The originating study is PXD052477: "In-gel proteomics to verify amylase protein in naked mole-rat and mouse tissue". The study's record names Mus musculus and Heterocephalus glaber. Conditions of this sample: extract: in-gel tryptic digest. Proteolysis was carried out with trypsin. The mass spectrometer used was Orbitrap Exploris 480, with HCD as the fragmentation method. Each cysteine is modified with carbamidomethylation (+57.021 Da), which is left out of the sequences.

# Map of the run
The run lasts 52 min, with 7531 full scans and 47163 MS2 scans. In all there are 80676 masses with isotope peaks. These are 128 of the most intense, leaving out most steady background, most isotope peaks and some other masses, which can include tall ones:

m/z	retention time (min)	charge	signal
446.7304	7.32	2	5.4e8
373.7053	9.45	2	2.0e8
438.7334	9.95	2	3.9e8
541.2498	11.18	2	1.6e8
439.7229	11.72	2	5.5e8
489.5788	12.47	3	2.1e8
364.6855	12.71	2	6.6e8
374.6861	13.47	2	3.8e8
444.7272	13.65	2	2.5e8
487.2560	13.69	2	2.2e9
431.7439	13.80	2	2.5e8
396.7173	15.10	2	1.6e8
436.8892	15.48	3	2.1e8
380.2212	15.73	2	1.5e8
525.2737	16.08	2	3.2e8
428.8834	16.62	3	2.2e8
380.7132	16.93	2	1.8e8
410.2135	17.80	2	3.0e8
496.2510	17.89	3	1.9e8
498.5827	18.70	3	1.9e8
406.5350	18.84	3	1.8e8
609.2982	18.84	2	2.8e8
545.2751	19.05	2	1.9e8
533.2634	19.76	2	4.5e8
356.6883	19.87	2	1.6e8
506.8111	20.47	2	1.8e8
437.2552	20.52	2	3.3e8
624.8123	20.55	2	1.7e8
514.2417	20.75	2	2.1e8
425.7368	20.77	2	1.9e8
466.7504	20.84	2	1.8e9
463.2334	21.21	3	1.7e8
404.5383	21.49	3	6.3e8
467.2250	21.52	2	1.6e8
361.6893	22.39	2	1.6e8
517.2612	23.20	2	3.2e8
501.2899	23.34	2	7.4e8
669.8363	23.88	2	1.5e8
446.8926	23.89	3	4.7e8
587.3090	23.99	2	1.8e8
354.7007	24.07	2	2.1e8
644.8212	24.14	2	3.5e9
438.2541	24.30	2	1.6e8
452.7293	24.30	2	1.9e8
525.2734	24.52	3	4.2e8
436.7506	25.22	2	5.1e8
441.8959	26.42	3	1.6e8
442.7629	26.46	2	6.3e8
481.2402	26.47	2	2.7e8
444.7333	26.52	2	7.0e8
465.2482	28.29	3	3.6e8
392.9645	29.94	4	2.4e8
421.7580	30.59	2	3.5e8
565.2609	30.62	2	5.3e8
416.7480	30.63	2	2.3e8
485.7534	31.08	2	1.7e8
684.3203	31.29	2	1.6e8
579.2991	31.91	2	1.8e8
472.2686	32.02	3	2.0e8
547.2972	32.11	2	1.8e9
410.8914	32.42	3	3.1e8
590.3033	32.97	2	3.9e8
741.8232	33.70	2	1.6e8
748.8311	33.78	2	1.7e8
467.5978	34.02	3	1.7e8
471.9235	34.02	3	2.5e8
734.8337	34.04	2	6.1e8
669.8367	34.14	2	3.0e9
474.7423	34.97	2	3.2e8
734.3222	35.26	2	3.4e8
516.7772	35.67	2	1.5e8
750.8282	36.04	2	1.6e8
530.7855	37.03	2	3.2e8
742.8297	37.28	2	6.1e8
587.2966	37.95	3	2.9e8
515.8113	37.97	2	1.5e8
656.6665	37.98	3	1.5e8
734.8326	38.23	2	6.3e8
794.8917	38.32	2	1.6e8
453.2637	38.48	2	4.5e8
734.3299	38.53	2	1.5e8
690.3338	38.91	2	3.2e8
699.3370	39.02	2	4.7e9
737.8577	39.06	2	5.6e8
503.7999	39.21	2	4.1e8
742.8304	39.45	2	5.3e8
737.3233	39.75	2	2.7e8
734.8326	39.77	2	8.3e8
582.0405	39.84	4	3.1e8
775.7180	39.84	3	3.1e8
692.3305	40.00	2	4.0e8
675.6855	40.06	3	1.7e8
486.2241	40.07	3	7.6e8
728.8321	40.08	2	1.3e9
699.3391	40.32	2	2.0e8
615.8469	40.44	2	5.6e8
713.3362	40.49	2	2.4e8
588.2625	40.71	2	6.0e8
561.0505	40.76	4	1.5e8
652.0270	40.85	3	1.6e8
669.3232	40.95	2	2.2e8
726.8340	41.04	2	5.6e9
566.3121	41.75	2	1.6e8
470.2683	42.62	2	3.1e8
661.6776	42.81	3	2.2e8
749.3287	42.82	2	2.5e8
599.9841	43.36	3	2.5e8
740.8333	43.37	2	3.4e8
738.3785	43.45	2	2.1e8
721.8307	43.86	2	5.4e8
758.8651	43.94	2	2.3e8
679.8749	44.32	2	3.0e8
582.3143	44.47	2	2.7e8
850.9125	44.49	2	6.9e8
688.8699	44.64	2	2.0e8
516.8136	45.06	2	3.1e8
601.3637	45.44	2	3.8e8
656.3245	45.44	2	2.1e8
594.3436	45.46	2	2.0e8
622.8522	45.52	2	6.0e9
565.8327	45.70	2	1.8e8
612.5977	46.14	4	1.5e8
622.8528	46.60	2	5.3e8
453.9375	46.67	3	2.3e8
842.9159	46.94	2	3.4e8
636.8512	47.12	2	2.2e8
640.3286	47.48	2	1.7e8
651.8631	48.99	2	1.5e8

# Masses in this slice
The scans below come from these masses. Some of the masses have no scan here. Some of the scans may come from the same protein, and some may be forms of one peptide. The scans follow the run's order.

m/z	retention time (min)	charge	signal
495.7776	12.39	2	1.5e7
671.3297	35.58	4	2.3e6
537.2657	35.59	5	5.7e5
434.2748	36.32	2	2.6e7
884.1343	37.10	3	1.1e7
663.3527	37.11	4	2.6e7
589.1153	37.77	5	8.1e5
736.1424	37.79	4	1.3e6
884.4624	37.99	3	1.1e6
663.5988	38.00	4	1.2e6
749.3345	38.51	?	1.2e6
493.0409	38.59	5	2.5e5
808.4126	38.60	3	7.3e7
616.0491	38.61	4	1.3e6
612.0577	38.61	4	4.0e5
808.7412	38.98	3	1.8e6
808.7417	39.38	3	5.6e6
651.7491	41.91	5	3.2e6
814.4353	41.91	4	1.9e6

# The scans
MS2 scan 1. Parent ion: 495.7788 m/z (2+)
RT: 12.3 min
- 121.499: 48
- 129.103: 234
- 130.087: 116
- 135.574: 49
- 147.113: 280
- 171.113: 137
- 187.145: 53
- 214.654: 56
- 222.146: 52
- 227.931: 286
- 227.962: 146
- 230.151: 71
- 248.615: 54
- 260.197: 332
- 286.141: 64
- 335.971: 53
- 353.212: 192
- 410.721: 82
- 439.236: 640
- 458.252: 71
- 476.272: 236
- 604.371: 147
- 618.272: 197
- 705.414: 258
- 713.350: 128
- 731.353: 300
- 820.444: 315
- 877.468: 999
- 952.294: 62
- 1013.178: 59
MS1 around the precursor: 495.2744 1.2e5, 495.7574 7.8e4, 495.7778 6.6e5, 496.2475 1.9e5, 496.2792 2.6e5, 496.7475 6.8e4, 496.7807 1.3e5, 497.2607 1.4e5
Possible sequences:
1. IGDTKSEIK (confidence 99%)
From: Histamine N-methyltransferase (Hnmt, A0AAX6RA49, Heterocephalus glaber)
Ions assigned:
* 129.103 = y1-H2O
* 130.087 = y1-NH3
* 147.113 = y1
* 171.113 = b2
* 230.151 = TK internal
* 260.197 = y2
* 286.141 = b3
* 353.212 = y6²⁺
* 410.721 = y7²⁺
* 439.236 = y8²⁺
* 476.272 = y4
* 604.371 = y5
* 705.414 = y6
* 713.350 = b7-H2O
* 731.353 = b7
* 820.444 = y7
* 877.468 = y8

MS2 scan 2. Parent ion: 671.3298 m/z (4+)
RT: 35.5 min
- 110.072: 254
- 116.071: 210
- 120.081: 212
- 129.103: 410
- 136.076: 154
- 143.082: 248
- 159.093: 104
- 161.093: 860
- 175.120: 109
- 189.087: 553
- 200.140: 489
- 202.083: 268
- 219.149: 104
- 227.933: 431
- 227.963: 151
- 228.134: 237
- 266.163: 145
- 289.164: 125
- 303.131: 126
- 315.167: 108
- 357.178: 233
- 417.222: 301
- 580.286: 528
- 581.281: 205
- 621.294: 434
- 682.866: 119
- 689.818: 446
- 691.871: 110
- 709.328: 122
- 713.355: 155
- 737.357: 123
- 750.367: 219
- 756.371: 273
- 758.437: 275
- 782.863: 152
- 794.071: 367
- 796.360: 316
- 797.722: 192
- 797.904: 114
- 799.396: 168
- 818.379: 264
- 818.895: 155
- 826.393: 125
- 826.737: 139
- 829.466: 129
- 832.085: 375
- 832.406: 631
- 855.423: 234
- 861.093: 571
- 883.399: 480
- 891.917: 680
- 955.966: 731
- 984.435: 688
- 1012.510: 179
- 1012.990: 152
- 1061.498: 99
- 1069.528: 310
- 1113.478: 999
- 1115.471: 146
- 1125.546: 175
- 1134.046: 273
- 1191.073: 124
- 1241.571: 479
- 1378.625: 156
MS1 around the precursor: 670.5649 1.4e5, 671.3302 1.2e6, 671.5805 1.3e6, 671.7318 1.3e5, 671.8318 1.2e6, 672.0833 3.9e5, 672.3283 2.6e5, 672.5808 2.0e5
Possible sequences:
1. TSNLENIKFAWHKETSSEYQNR (confidence 99%)
From: Histamine N-methyltransferase (Hnmt, A0AAX6RA49, Heterocephalus glaber)
Ions assigned:
* 110.072 = immonium H
* 120.081 = immonium F
* 136.076 = immonium Y
* 159.093 = immonium W
* 161.093 = a2
* 175.120 = y1
* 189.087 = b2
* 200.140 = NL-CO internal
* 202.083 = SN internal
* 228.134 = NL internal
* 266.163 = HK internal
* 289.164 = y2
* 303.131 = b3
* 315.167 = SNL internal
* 357.178 = NLE internal
* 417.222 = y3
* 580.286 = y4
* 581.281 = WHKE internal
* 621.294 = y10²⁺
* 689.818 = y11²⁺
* 709.328 = y5
* 713.355 = y17³⁺
* 756.371 = y18³⁺
* 782.863 = y12²⁺
* 794.071 = y19³⁺
* 796.360 = y6
* 818.379 = y13²⁺
* 832.085 = y20³⁺
* 861.093 = y21³⁺
* 883.399 = y7
* 891.917 = y14²⁺
* 955.966 = y15²⁺
* 984.435 = y8
* 1012.510 = y16²⁺
* 1069.528 = y17²⁺
* 1113.478 = y9
* 1125.546 = y18-NH3²⁺
* 1134.046 = y18²⁺
* 1241.571 = y10
* 1378.625 = y11

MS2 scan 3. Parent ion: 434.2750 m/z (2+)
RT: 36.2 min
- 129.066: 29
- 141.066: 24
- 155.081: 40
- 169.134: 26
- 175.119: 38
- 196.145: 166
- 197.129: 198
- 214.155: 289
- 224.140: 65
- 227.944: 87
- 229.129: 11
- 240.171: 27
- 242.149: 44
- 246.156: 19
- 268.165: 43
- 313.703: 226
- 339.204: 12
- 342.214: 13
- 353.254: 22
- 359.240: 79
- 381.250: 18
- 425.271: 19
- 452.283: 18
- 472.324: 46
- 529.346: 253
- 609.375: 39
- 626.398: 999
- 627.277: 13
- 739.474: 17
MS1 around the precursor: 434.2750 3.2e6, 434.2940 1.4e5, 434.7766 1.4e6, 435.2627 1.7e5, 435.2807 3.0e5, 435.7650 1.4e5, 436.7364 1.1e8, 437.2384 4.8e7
Possible sequences:
1. QLPGIIAR (confidence 99%)
From: Histamine N-methyltransferase (Hnmt, A0AAX6RA49, Heterocephalus glaber)
Ions assigned:
* 155.081 = PG internal
* 175.119 = y1
* 214.155 = a2
* 224.140 = b2-H2O
* 229.129 = y2-NH3
* 242.149 = b2
* 246.156 = y2
* 268.165 = LPG internal
* 313.703 = y6²⁺
* 339.204 = b3
* 342.214 = y3-NH3
* 359.240 = y3
* 381.250 = LPGI internal
* 425.271 = prec-H2O²⁺
* 452.283 = PGIIA internal
* 472.324 = y4
* 529.346 = y5
* 609.375 = y6-NH3
* 626.398 = y6

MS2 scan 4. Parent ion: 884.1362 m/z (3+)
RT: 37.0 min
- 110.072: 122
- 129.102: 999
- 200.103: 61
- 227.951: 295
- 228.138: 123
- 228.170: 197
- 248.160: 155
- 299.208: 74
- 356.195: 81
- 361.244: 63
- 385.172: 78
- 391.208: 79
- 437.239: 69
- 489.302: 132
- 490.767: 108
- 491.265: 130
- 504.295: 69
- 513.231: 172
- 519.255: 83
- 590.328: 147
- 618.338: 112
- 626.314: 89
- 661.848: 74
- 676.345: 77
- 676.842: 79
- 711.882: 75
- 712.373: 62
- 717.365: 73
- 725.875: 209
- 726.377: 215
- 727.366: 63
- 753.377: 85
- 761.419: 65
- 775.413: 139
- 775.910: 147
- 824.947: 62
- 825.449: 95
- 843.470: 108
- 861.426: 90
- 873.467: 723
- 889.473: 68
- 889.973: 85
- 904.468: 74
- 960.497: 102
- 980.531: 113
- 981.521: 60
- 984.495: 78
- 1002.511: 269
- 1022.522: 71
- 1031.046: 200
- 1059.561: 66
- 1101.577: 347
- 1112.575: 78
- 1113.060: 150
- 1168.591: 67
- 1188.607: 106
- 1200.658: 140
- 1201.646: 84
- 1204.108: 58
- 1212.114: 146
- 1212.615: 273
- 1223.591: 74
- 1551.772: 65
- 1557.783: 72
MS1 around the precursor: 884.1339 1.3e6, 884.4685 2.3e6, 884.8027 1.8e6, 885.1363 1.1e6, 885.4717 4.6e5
Possible sequences:
1. VKAQYPGVHINNEVVEPSAEQITK (confidence 99%)
From: Histamine N-methyltransferase (Hnmt, A0AAX6RA49, Heterocephalus glaber)
Ions assigned:
* 110.072 = immonium H
* 129.102 = y1-H2O
* 200.103 = AQ internal
* 228.170 = b2
* 248.160 = y2
* 299.208 = b3
* 361.244 = y3
* 385.172 = EPSA internal
* 391.208 = PGVH internal
* 437.239 = y8²⁺
* 489.302 = y4
* 490.767 = b9²⁺
* 491.265 = KAQY internal
* 504.295 = PGVHI internal
* 513.231 = PSAEQ internal
* 590.328 = b5
* 618.338 = y5
* 626.314 = PSAEQI internal
* 717.365 = b13-NH3²⁺
* 725.875 = b13²⁺
* 726.377 = b13²⁺ 13C
* 727.366 = b7-NH3
* 775.413 = b14²⁺
* 775.910 = b14²⁺ 13C
* 824.947 = b15²⁺
* 825.449 = b8-H2O
* 843.470 = b8
* 873.467 = y8
* 889.473 = b16²⁺
* 889.973 = b16²⁺ 13C
* 904.468 = y16²⁺
* 980.531 = b9
* 981.521 = b18²⁺
* 984.495 = y9-H2O
* 1002.511 = y9
* 1022.522 = y19-NH3²⁺
* 1031.046 = y19²⁺
* 1101.577 = y10
* 1112.575 = y20²⁺
* 1200.658 = y11
* 1212.114 = y22²⁺
* 1212.615 = y22²⁺ 13C
* 1557.783 = y14

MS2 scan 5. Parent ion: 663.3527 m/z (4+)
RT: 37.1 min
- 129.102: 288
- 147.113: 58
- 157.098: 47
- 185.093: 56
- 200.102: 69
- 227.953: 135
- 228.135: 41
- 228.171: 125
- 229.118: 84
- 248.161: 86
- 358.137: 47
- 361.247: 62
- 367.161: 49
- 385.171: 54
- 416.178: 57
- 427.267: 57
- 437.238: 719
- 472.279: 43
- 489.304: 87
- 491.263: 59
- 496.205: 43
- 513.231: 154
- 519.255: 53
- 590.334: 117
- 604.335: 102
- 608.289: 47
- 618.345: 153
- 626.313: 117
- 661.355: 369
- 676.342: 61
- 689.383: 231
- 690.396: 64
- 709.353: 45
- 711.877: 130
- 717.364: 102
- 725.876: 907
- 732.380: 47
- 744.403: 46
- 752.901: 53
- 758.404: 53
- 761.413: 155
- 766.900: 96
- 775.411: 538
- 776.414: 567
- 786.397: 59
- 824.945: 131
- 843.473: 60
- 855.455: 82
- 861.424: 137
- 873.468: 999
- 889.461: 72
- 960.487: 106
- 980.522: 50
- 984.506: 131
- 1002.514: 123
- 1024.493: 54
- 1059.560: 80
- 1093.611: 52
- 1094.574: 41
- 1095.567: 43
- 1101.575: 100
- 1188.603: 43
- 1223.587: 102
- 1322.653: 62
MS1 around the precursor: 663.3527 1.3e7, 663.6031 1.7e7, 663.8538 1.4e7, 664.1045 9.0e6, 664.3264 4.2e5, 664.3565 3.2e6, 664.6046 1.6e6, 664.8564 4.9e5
The same neutral mass as scan 4, at another charge and at about the same time. Shared peaks include scan 4's y2, y3, y4, y5, y8, y8²⁺, y9 and y10.
Possible sequences:
1. VKAQYPGVHINNEVVEPSAEQITK (confidence 99%)
From: Histamine N-methyltransferase (Hnmt, A0AAX6RA49, Heterocephalus glaber)
Ions assigned:
* 129.102 = y1-H2O
* 147.113 = y1
* 157.098 = GV internal
* 185.093 = PS internal
* 200.102 = AQ internal
* 228.135 = IN internal
* 228.171 = b2
* 229.118 = EV internal
* 248.161 = y2
* 358.137 = NNE internal
* 361.247 = y3
* 385.171 = EPSA internal
* 416.178 = SAEQ internal
* 427.267 = b4
* 437.238 = y8²⁺
* 472.279 = y4-NH3
* 489.304 = y4
* 491.263 = KAQY internal
* 513.231 = PSAEQ internal
* 590.334 = b5
* 604.335 = b11²⁺
* 618.345 = y5
* 626.313 = PSAEQI internal
* 661.355 = b12²⁺
* 689.383 = y6
* 717.364 = b13-NH3²⁺
* 725.876 = b13²⁺
* 744.403 = b7
* 758.404 = y7-H2O
* 766.900 = b14-NH3²⁺
* 775.411 = b14²⁺
* 776.414 = y7
* 824.945 = b15²⁺
* 843.473 = b8
* 855.455 = y8-H2O
* 873.468 = y8
* 889.461 = b16²⁺
* 980.522 = b9
* 984.506 = y9-H2O
* 1002.514 = y9
* 1093.611 = b10
* 1101.575 = y10

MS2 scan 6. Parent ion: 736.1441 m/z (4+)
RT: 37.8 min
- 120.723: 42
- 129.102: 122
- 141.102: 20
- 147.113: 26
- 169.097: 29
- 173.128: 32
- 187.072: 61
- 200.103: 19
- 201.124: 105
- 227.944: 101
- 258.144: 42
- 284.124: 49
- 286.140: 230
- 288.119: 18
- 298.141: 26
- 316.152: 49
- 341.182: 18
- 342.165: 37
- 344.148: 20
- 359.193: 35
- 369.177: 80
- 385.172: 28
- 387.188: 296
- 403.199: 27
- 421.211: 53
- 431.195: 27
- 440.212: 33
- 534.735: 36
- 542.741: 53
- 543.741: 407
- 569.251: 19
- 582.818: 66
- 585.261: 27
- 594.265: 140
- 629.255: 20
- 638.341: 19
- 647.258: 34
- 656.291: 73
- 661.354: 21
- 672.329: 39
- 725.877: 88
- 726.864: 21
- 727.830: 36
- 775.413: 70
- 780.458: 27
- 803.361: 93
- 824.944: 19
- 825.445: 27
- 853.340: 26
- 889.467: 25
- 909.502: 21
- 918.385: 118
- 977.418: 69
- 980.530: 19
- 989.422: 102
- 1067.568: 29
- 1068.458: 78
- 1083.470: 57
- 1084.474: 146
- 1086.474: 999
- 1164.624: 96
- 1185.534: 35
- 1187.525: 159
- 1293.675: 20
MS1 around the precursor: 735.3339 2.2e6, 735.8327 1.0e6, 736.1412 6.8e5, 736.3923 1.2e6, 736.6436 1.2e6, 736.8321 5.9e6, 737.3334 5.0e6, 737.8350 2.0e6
Relative to scan 4, the neutral mass is about 291.16 Da heavier. The peaks in common include scan 4's b9, b13²⁺, b14²⁺, b15²⁺ and b16²⁺. Moved by the same mass, divided by the ion's charge: that scan's y4 to 780.458 (y6 here), y5 to 909.502 (y7 here), y8 to 1164.624 (y10 here), y8²⁺ to 582.818 (y10²⁺ here), y9 to 1293.675 (y11 here).
Possible sequences:
1. VKAQYPGVHINNEVVEPSAEQITKYK (confidence 90%)
From: Histamine N-methyltransferase (Hnmt, A0AAX6RA49, Heterocephalus glaber)
Ions assigned:
* 129.102 = y1-H2O
* 141.102 = b3-H2O²⁺
* 147.113 = y1
* 582.818 = y10²⁺
* 638.341 = y11-H2O²⁺
* 661.354 = b12²⁺
* 725.877 = b13²⁺
* 775.413 = b14²⁺
* 780.458 = y6
* 824.944 = b15²⁺
* 825.445 = b15²⁺ 13C
* 889.467 = b16²⁺
* 909.502 = y7
* 980.530 = b9
* 1067.568 = y9
* 1164.624 = y10
* 1293.675 = y11

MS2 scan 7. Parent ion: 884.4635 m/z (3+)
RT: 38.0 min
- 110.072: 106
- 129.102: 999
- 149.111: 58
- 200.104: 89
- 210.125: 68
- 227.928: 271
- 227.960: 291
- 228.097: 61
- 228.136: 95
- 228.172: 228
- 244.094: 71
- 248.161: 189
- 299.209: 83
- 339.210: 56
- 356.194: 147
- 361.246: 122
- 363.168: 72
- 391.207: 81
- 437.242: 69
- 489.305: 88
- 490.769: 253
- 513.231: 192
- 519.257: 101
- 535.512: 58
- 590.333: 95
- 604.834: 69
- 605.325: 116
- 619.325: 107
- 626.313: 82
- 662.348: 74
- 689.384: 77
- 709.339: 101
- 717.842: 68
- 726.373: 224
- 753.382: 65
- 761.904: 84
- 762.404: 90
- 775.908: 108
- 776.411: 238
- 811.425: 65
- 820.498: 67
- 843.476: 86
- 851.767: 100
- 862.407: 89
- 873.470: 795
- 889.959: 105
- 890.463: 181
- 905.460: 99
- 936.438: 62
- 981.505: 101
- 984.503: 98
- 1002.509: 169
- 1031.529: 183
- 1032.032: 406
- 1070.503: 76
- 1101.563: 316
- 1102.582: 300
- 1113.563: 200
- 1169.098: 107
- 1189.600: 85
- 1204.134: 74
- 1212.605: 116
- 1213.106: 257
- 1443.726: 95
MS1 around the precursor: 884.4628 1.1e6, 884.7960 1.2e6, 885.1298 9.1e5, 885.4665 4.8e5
Compared with scan 4, the neutral mass is about 0.98 Da heavier. The peaks in common include scan 4's b9²⁺, y2, y3, y4, y8, y8²⁺, y9 and y10. Shifted by that mass, divided by the ion's charge: scan 4's b13²⁺ to 726.373, b14²⁺ to 775.908, b16²⁺ to 889.959, y19²⁺ to 1031.529, y22²⁺ to 1212.605.
Possible sequences:
1. VKAQYPGVHIN[+0.9840]NEVVEPSAEQITK (confidence 90%)
2. VKAQYPGVHINN[+0.9840]EVVEPSAEQITK (confidence 10%)
The peaks do not settle the modification site.
From: Histamine N-methyltransferase (Hnmt, A0AAX6RA49, Heterocephalus glaber)
Ions assigned, taking the likeliest candidate:
* 110.072 = immonium H
* 129.102 = y1-H2O
* 200.104 = AQ internal
* 228.172 = b2
* 244.094 = NE internal
* 248.161 = y2
* 299.209 = b3
* 361.246 = y3
* 363.168 = AQY internal
* 391.207 = PGVH internal
* 437.242 = y8²⁺
* 489.305 = y4
* 490.769 = b9²⁺
* 513.231 = PSAEQ internal
* 590.333 = b5
* 604.834 = b11²⁺
* 619.325 = PGVHIN[+0.9840] internal
* 626.313 = PSAEQI internal
* 689.384 = y6
* 717.842 = b13-NH3²⁺
* 726.373 = b13²⁺
* 775.908 = b14²⁺
* 776.411 = y7
* 843.476 = b8
* 873.470 = y8
* 889.959 = b16²⁺
* 890.463 = b16²⁺ 13C
* 984.503 = y9-H2O
* 1002.509 = y9
* 1031.529 = y19²⁺
* 1032.032 = y19²⁺ 13C
* 1101.563 = y10
* 1212.605 = y22²⁺
* 1213.106 = y22²⁺ 13C
* 1443.726 = y13

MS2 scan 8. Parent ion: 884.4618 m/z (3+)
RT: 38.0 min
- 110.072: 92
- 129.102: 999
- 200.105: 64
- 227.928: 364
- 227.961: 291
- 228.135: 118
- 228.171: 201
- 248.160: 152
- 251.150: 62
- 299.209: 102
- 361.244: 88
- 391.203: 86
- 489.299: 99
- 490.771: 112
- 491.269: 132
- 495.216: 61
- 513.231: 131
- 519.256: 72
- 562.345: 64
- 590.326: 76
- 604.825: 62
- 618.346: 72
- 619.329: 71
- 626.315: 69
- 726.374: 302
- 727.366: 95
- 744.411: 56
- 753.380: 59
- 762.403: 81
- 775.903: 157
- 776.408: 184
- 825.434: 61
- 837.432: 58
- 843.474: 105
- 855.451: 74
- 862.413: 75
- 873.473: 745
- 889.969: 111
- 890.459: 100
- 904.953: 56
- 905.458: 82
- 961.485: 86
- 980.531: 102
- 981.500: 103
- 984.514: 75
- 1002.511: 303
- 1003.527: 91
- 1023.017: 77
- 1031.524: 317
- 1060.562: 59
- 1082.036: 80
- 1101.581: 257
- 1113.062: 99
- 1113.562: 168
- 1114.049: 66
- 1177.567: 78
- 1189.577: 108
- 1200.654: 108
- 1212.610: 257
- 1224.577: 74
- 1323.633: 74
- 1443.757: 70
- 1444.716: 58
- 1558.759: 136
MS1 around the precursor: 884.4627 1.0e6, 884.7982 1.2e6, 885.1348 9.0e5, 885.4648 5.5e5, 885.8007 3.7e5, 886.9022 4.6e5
Same precursor as scan 7 and at about the same time. Shared peaks include that scan's y4, y7, y8, y9, y10, y13, y19²⁺ and y22²⁺.
Possible sequences:
1. VKAQYPGVHIN[+0.9840]NEVVEPSAEQITK (confidence 80%)
2. VKAQYPGVHINN[+0.9840]EVVEPSAEQITK (confidence 20%)
The peaks do not settle the modification site.
From: Histamine N-methyltransferase (Hnmt, A0AAX6RA49, Heterocephalus glaber)
Ions assigned, taking the likeliest candidate:
* 110.072 = immonium H
* 129.102 = y1-H2O
* 200.105 = AQ internal
* 228.171 = b2
* 248.160 = y2
* 251.150 = HI internal
* 299.209 = b3
* 361.244 = y3
* 489.299 = y4
* 490.771 = b9²⁺
* 491.269 = b9²⁺ 13C
* 513.231 = PSAEQ internal
* 590.326 = b5
* 604.825 = b11²⁺
* 618.346 = y5
* 626.315 = PSAEQI internal
* 726.374 = b13²⁺
* 727.366 = b7-NH3
* 744.411 = b7
* 775.903 = b14²⁺
* 776.408 = y7
* 825.434 = b15²⁺
* 843.474 = b8
* 855.451 = y8-H2O
* 873.473 = y8
* 889.969 = b16²⁺
* 904.953 = y16²⁺
* 905.458 = y16²⁺ 13C
* 980.531 = b9
* 984.514 = y9-H2O
* 1002.511 = y9
* 1023.017 = y19-NH3²⁺
* 1031.524 = y19²⁺
* 1082.036 = b20²⁺
* 1101.581 = y10
* 1113.062 = y20²⁺
* 1113.562 = y20²⁺ 13C
* 1200.654 = y11
* 1212.610 = y22²⁺
* 1443.757 = y13
* 1558.759 = y14

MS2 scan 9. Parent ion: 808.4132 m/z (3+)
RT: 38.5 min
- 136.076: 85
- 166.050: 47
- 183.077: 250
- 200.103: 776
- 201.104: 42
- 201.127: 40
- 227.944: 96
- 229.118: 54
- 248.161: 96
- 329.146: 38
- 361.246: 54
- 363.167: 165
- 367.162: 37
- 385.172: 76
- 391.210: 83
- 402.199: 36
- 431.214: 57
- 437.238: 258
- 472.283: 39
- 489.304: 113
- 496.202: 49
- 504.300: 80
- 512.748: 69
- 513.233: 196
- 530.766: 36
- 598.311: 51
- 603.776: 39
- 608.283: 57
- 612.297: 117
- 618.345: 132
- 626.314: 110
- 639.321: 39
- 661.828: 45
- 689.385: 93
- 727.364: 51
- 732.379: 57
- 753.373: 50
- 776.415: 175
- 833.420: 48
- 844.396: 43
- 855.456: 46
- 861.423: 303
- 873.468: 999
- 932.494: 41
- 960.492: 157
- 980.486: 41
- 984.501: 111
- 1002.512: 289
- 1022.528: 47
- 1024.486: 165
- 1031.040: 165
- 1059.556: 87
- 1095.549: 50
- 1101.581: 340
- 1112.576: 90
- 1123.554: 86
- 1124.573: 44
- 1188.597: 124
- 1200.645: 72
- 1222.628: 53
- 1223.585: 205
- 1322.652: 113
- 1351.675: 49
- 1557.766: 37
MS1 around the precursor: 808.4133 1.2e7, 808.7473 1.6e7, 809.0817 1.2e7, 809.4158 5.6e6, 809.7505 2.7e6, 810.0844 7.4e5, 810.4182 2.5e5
Against scan 5, the neutral mass is about 227.16 Da lighter. The peaks in common include scan 5's y4, y5, y6, y7, y8, y8²⁺, y9 and y10. Moved by the same mass, divided by the ion's charge: that scan's b4 to 200.103 (b2 here), b5 to 363.167 (b3 here), b9 to 753.373 (b7 here), b13²⁺ to 612.297 (b11²⁺ here), b14²⁺ to 661.828 (b12²⁺ here).
Possible sequences:
1. AQYPGVHINNEVVEPSAEQITK (confidence 99%)
From: Histamine N-methyltransferase (Hnmt, A0AAX6RA49, Heterocephalus glaber)
Ions assigned:
* 136.076 = immonium Y
* 183.077 = b2-NH3
* 200.103 = b2
* 201.104 = b2 13C
* 229.118 = EV internal
* 248.161 = y2
* 329.146 = AEQ internal
* 361.246 = y3
* 363.167 = b3
* 385.172 = EPSA internal
* 391.210 = PGVH internal
* 437.238 = y8²⁺
* 472.283 = y4-NH3
* 489.304 = y4
* 513.233 = PSAEQ internal
* 603.776 = b11-NH3²⁺
* 612.297 = b11²⁺
* 618.345 = y5
* 626.314 = PSAEQI internal
* 661.828 = b12²⁺
* 689.385 = y6
* 753.373 = b7
* 776.415 = y7
* 855.456 = y8-H2O
* 873.468 = y8
* 980.486 = b9
* 984.501 = y9-H2O
* 1002.512 = y9
* 1022.528 = y19-NH3²⁺
* 1031.040 = y19²⁺
* 1101.581 = y10
* 1112.576 = y20²⁺
* 1200.645 = y11
* 1223.585 = b11
* 1322.652 = b12
* 1557.766 = y14

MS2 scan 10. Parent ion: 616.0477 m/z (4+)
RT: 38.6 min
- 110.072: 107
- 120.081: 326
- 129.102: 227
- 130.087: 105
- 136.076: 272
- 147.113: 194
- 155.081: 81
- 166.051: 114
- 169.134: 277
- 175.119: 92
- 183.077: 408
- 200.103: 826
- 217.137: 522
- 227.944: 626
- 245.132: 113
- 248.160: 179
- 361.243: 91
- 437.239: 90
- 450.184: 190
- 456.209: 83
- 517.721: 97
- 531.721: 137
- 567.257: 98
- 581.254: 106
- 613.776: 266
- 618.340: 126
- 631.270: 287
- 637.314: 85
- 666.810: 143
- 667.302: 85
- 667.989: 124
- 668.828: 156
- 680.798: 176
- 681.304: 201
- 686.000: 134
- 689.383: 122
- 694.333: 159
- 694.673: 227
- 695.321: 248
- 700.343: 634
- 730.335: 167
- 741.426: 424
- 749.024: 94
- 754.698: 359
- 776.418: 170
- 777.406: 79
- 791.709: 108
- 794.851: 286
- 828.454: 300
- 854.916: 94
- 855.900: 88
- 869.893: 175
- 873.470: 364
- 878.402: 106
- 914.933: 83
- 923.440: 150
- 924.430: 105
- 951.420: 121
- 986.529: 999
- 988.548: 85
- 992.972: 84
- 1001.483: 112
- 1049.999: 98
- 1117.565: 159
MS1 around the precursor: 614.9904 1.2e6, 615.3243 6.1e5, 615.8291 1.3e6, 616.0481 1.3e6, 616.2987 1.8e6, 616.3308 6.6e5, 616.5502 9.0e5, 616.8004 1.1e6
Against scan 9, the neutral mass is about 37.94 Da heavier. The peaks in common include scan 9's b2, y2, y3, y5, y6, y7, y8 and y8²⁺. Moved by the same mass, divided by the ion's charge: that scan's b11²⁺ to 631.270, b12²⁺ to 680.798, y19²⁺ to 1049.999.
Possible sequences:
1. AQYPGVHINNEVVEPSAEQITK and a calcium ion in place of two protons (+37.947 Da), position not fixed by the fragments (confidence 90%)
From: Histamine N-methyltransferase (Hnmt, A0AAX6RA49, Heterocephalus glaber)
Ions assigned:
* 110.072 = immonium H
* 129.102 = y1-H2O
* 130.087 = y1-NH3
* 136.076 = immonium Y
* 147.113 = y1
* 155.081 = PG internal
* 183.077 = b2-NH3
* 200.103 = b2
* 248.160 = y2
* 361.243 = y3
* 437.239 = y8²⁺
* 618.340 = y5
* 631.270 = b11²⁺
* 667.989 = y18³⁺
* 680.798 = b12²⁺
* 681.304 = b12²⁺ 13C
* 689.383 = y6
* 700.343 = y19³⁺
* 730.335 = b13²⁺
* 754.698 = y20³⁺
* 776.418 = y7
* 794.851 = b14²⁺
* 854.916 = y15²⁺
* 873.470 = y8
* 878.402 = b16-NH3²⁺
* 914.933 = y16-NH3²⁺
* 923.440 = y16²⁺
* 992.972 = y18-NH3²⁺
* 1001.483 = y18²⁺
* 1049.999 = y19²⁺

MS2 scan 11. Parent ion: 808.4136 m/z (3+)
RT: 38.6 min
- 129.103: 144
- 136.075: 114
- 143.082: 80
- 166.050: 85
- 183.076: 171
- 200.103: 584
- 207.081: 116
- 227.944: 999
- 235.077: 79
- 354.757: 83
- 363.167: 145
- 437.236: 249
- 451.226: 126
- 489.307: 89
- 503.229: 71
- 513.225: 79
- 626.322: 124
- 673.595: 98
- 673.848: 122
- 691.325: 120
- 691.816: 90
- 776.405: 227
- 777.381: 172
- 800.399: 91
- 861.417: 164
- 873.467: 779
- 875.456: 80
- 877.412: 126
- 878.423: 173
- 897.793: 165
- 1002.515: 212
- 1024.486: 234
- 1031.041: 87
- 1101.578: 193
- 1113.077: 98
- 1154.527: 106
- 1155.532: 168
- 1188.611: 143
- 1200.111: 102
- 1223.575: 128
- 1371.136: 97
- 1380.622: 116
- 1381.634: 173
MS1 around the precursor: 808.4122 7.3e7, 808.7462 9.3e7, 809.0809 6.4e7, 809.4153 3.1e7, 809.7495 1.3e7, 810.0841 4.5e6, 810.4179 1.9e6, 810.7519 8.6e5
The same precursor as scan 9 and at about the same time. Shared peaks include that scan's b11, y4, y7, y8, y8²⁺, y9, y10 and y19²⁺.
Possible sequences:
1. AQYPGVHINNEVVEPSAEQITK (confidence 90%)
From: Histamine N-methyltransferase (Hnmt, A0AAX6RA49, Heterocephalus glaber)
Ions assigned:
* 129.103 = y1-H2O
* 136.075 = immonium Y
* 183.076 = b2-NH3
* 200.103 = b2
* 363.167 = b3
* 437.236 = y8²⁺
* 489.307 = y4
* 776.405 = y7
* 873.467 = y8
* 1002.515 = y9
* 1031.041 = y19²⁺
* 1101.578 = y10
* 1223.575 = b11

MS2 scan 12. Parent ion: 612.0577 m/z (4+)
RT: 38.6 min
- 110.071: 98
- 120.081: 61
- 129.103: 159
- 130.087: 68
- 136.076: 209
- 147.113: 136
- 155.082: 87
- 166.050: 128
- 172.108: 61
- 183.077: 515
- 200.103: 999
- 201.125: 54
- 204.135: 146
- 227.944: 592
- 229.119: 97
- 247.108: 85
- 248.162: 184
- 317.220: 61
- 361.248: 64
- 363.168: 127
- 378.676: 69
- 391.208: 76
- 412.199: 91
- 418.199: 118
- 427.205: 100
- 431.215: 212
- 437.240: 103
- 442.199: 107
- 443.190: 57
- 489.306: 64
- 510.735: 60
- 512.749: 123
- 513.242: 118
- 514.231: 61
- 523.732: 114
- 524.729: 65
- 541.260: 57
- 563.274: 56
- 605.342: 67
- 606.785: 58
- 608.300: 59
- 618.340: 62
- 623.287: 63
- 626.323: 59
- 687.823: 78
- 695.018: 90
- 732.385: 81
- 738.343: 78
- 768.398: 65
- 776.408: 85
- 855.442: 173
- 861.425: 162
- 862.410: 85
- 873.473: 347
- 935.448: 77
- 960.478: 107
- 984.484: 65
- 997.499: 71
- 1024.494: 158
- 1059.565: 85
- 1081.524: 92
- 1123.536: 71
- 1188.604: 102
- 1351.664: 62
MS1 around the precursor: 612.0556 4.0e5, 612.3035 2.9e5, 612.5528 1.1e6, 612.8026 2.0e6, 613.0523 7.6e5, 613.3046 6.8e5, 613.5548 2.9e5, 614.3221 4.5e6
Relative to scan 11, the neutral mass is about 21.98 Da heavier. Recurring here: scan 11's b2, b3, y4, y7, y8 and y8²⁺. Shifted by that mass: that scan's y9 to 1024.494.
Possible sequences:
1. AQYPGVHINNEVVEPSAEQITK plus a sodium ion in place of a proton (+21.982 Da), site not determined (confidence 90%)
From: Histamine N-methyltransferase (Hnmt, A0AAX6RA49, Heterocephalus glaber)
Ions assigned:
* 110.071 = immonium H
* 129.103 = y1-H2O
* 130.087 = y1-NH3
* 136.076 = immonium Y
* 147.113 = y1
* 155.082 = PG internal
* 172.108 = a2
* 183.077 = b2-NH3
* 200.103 = b2
* 201.125 = EV-CO internal
* 229.119 = EV internal
* 248.162 = y2
* 361.248 = y3
* 363.168 = b3
* 391.208 = PGVH internal
* 437.240 = y8²⁺
* 443.190 = b4-NH3
* 489.306 = y4
* 512.749 = y9²⁺
* 618.340 = y5
* 695.018 = y19³⁺
* 776.408 = y7
* 855.442 = y8-H2O
* 873.473 = y8
* 984.484 = y18-H2O²⁺
* 1024.494 = y9
* 1123.536 = y20²⁺
* 1351.664 = y12

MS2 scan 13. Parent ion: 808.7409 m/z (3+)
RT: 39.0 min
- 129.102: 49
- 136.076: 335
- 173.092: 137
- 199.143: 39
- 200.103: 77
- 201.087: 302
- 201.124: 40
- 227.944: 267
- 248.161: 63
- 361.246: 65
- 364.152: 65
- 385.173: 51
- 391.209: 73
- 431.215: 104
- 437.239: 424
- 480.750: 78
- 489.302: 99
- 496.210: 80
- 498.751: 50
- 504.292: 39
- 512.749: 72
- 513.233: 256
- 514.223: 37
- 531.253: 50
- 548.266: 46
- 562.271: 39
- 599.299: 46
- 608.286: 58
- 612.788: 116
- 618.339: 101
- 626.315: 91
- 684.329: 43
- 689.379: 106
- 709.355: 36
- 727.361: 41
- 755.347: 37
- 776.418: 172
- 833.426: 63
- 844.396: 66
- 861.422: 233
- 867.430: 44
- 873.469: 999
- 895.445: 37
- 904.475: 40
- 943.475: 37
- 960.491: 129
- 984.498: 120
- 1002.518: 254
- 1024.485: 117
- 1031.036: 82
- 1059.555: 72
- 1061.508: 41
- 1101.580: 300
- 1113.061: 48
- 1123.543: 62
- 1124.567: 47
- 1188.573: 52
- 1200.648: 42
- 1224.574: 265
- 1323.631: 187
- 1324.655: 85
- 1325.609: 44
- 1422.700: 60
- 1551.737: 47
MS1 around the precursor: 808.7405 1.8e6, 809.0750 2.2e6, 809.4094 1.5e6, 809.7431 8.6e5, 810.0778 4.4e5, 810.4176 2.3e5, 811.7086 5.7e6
Compared with scan 11, the neutral mass is about 0.98 Da heavier. Shared peaks include scan 11's y4, y7, y8, y8²⁺, y9, y10 and y19²⁺. Shifted by that mass: scan 11's b2 to 201.087, b3 to 364.152, b11 to 1224.574.
Possible sequences:
1. AQ[+0.9840]YPGVHINNEVVEPSAEQITK (confidence 95%)
From: Histamine N-methyltransferase (Hnmt, A0AAX6RA49, Heterocephalus glaber)
Ions assigned:
* 129.102 = y1-H2O
* 136.076 = immonium Y
* 173.092 = a2
* 199.143 = VV internal
* 201.087 = b2
* 248.161 = y2
* 361.246 = y3
* 364.152 = b3
* 385.173 = EPSA internal
* 391.209 = PGVH internal
* 437.239 = y8²⁺
* 489.302 = y4
* 504.292 = PGVHI internal
* 513.233 = PSAEQ internal
* 548.266 = b10²⁺
* 612.788 = b11²⁺
* 618.339 = y5
* 626.315 = PSAEQI internal
* 689.379 = y6
* 776.418 = y7
* 867.430 = b8
* 873.469 = y8
* 895.445 = y16-H2O²⁺
* 904.475 = y16²⁺
* 984.498 = y9-H2O
* 1002.518 = y9
* 1031.036 = y19²⁺
* 1101.580 = y10
* 1200.648 = y11
* 1224.574 = b11
* 1323.631 = b12
* 1422.700 = b13
* 1551.737 = b14

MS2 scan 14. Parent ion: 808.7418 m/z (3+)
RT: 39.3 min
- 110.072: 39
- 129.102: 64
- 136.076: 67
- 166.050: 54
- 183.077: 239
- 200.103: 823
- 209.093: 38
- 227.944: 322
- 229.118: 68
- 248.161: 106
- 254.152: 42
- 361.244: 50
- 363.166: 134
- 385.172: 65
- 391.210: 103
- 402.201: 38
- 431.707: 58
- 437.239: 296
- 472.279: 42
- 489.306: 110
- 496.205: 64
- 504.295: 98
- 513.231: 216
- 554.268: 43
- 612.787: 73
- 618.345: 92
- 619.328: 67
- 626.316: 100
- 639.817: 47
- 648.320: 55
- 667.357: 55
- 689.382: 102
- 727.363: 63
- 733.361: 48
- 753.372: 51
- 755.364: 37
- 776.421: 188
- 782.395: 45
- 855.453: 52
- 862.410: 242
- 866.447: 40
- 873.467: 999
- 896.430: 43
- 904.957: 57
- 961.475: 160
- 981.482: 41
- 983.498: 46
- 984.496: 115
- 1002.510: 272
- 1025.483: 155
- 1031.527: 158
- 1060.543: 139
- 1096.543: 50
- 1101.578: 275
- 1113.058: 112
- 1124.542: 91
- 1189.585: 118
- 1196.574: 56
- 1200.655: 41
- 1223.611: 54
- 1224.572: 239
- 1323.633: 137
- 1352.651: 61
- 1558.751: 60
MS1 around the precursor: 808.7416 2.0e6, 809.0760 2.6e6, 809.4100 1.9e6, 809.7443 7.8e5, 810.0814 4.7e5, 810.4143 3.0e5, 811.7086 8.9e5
The same precursor as scan 13 and at about the same time. A modification may sit on another residue here, which would move the fragments between the two sites. Shared peaks include scan 13's y5, y6, y7, y8, y8²⁺, y9, y10 and y11.
Possible sequences:
1. AQYPGVHIN[+0.9840]NEVVEPSAEQITK (confidence 95%)
From: Histamine N-methyltransferase (Hnmt, A0AAX6RA49, Heterocephalus glaber)
Ions assigned:
* 110.072 = immonium H
* 129.102 = y1-H2O
* 136.076 = immonium Y
* 183.077 = b2-NH3
* 200.103 = b2
* 229.118 = IN[+0.9840] internal
* 248.161 = y2
* 254.152 = PGV internal
* 361.244 = y3
* 363.166 = b3
* 385.172 = EPSA internal
* 391.210 = PGVH internal
* 437.239 = y8²⁺
* 472.279 = y4-NH3
* 489.306 = y4
* 504.295 = PGVHI internal
* 513.231 = PSAEQ internal
* 612.787 = b11²⁺
* 618.345 = y5
* 626.316 = PSAEQI internal
* 689.382 = y6
* 753.372 = b7
* 776.421 = y7
* 855.453 = y8-H2O
* 866.447 = b8
* 873.467 = y8
* 896.430 = y16-NH3²⁺
* 904.957 = y16²⁺
* 981.482 = b9
* 984.496 = y9-H2O
* 1002.510 = y9
* 1031.527 = y19²⁺
* 1101.578 = y10
* 1113.058 = y20²⁺
* 1196.574 = a11
* 1200.655 = y11
* 1224.572 = b11
* 1323.633 = b12
* 1558.751 = y14

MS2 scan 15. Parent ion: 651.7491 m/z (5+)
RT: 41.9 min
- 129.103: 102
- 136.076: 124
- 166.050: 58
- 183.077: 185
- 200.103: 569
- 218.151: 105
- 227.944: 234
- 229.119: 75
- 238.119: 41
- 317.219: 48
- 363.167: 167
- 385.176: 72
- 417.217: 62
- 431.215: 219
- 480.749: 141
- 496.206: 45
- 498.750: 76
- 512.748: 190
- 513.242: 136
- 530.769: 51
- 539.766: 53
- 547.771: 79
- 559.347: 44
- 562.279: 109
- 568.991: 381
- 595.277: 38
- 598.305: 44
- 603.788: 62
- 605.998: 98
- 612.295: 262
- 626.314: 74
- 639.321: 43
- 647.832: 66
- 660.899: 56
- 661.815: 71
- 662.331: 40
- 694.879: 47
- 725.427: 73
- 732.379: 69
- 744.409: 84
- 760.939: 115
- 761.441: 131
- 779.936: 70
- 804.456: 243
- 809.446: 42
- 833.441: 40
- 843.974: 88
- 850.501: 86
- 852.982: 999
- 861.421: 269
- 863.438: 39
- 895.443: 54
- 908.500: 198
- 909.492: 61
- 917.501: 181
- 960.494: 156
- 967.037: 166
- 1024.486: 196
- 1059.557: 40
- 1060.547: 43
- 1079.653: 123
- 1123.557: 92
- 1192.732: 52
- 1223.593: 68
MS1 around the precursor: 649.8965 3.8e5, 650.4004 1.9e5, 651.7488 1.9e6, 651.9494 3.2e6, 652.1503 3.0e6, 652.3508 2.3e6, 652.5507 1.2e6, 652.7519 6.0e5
Relative to scan 11, this peptide measures about 831.49 Da heavier. The peaks in common include scan 11's b2, b3 and b11. Moved by the same mass, divided by the ion's charge: scan 11's y8²⁺ to 852.982 (y15²⁺ here).
Possible sequences:
1. AQYPGVHINNEVVEPSAEQITKYKELVAK (confidence 99%)
From: Histamine N-methyltransferase (Hnmt, A0AAX6RA49, Heterocephalus glaber)
Ions assigned:
* 129.103 = y1-H2O
* 136.076 = immonium Y
* 183.077 = b2-NH3
* 200.103 = b2
* 218.151 = y2
* 229.119 = EV internal
* 317.219 = y3
* 363.167 = b3
* 385.176 = EPSA internal
* 417.217 = YPGV internal
* 547.771 = b10²⁺
* 559.347 = y5
* 568.991 = y15³⁺
* 598.305 = b6-H2O
* 603.788 = b11-NH3²⁺
* 612.295 = b11²⁺
* 626.314 = PSAEQI internal
* 660.899 = y11²⁺
* 725.427 = y12²⁺
* 760.939 = y13²⁺
* 761.441 = y13²⁺ 13C
* 804.456 = y14²⁺
* 843.974 = y15-H2O²⁺
* 850.501 = y7
* 852.982 = y15²⁺
* 908.500 = y16-H2O²⁺
* 917.501 = y16²⁺
* 967.037 = y17²⁺
* 1079.653 = y9
* 1192.732 = y10
* 1223.593 = b11

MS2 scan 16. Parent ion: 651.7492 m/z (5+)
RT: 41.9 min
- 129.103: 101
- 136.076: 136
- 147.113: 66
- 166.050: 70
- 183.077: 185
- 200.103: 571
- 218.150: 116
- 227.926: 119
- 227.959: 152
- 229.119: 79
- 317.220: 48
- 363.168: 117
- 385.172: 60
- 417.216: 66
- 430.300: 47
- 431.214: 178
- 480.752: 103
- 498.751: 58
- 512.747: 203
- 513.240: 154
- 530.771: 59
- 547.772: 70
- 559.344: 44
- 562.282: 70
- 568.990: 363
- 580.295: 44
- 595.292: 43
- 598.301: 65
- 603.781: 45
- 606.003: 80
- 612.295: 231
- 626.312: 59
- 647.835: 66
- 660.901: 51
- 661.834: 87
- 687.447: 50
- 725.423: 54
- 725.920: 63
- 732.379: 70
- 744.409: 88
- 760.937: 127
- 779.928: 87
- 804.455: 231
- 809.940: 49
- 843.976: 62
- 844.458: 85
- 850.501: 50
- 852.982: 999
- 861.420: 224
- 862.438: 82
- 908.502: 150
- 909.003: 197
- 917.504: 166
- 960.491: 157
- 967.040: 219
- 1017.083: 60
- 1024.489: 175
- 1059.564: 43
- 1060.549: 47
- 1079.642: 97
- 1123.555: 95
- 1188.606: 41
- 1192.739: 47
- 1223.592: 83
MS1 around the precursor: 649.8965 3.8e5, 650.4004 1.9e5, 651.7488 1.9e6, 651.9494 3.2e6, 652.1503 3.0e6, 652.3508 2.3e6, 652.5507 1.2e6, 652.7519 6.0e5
Same precursor as scan 15 and at about the same time. Shared peaks include scan 15's y11²⁺, y12²⁺, y13²⁺, y14²⁺, y15²⁺, y15³⁺, y16²⁺ and y17²⁺.
Possible sequences:
1. AQYPGVHINNEVVEPSAEQITKYKELVAK (confidence 99%)
From: Histamine N-methyltransferase (Hnmt, A0AAX6RA49, Heterocephalus glaber)
Ions assigned:
* 129.103 = y1-H2O
* 136.076 = immonium Y
* 147.113 = y1
* 183.077 = b2-NH3
* 200.103 = b2
* 218.150 = y2
* 229.119 = EV internal
* 317.220 = y3
* 363.168 = b3
* 385.172 = EPSA internal
* 417.216 = YPGV internal
* 430.300 = y4
* 547.772 = b10²⁺
* 559.344 = y5
* 568.990 = y15³⁺
* 598.301 = b6-H2O
* 603.781 = b11-NH3²⁺
* 612.295 = b11²⁺
* 626.312 = PSAEQI internal
* 660.901 = y11²⁺
* 661.834 = b12²⁺
* 687.447 = y6
* 725.423 = y12²⁺
* 725.920 = y12²⁺ 13C
* 760.937 = y13²⁺
* 804.455 = y14²⁺
* 843.976 = y15-H2O²⁺
* 844.458 = y15-NH3²⁺
* 850.501 = y7
* 852.982 = y15²⁺
* 908.502 = y16-H2O²⁺
* 909.003 = y16-NH3²⁺
* 917.504 = y16²⁺
* 967.040 = y17²⁺
* 1079.642 = y9
* 1192.739 = y10
* 1223.592 = b11

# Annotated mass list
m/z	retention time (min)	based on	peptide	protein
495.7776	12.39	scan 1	IGDTKSEIK	Hnmt
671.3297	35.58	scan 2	TSNLENIKFAWHKETSSEYQNR	Hnmt
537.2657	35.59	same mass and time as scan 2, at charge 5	TSNLENIKFAWHKETSSEYQNR	Hnmt
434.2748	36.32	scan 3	QLPGIIAR	Hnmt
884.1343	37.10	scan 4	VKAQYPGVHINNEVVEPSAEQITK	Hnmt
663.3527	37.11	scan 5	VKAQYPGVHINNEVVEPSAEQITK	Hnmt
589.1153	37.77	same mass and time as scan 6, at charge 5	VKAQYPGVHINNEVVEPSAEQITKYK	Hnmt
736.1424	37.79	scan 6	VKAQYPGVHINNEVVEPSAEQITKYK	Hnmt
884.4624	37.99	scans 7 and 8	VKAQYPGVHIN[+0.9840]NEVVEPSAEQITK (site uncertain)	Hnmt
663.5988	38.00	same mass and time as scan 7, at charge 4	VKAQYPGVHIN[+0.9840]NEVVEPSAEQITK (site uncertain)	Hnmt
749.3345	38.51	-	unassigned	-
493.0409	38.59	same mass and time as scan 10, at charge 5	AQYPGVHINNEVVEPSAEQITK, carrying a calcium ion in place of two protons (+37.947 Da) at an undetermined site	Hnmt
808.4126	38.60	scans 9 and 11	AQYPGVHINNEVVEPSAEQITK	Hnmt
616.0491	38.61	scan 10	AQYPGVHINNEVVEPSAEQITK with a calcium ion in place of two protons (+37.947 Da); the site is not settled	Hnmt
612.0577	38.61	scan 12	AQYPGVHINNEVVEPSAEQITK with a sodium ion in place of a proton (+21.982 Da); the site is not settled	Hnmt
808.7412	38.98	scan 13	AQ[+0.9840]YPGVHINNEVVEPSAEQITK	Hnmt
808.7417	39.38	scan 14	AQYPGVHIN[+0.9840]NEVVEPSAEQITK	Hnmt
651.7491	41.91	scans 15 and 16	AQYPGVHINNEVVEPSAEQITKYKELVAK	Hnmt
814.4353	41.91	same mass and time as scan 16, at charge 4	AQYPGVHINNEVVEPSAEQITKYKELVAK	Hnmt

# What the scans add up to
- Scans 1, 2, 3, 4, 5, 6, 7, 8, 9, 10, 11, 12, 13, 14, 15 and 16: 7 peptides of Histamine N-methyltransferase (Hnmt, A0AAX6RA49, Heterocephalus glaber). These scans cover residues 51-67 and 86-138 of its 304 residues.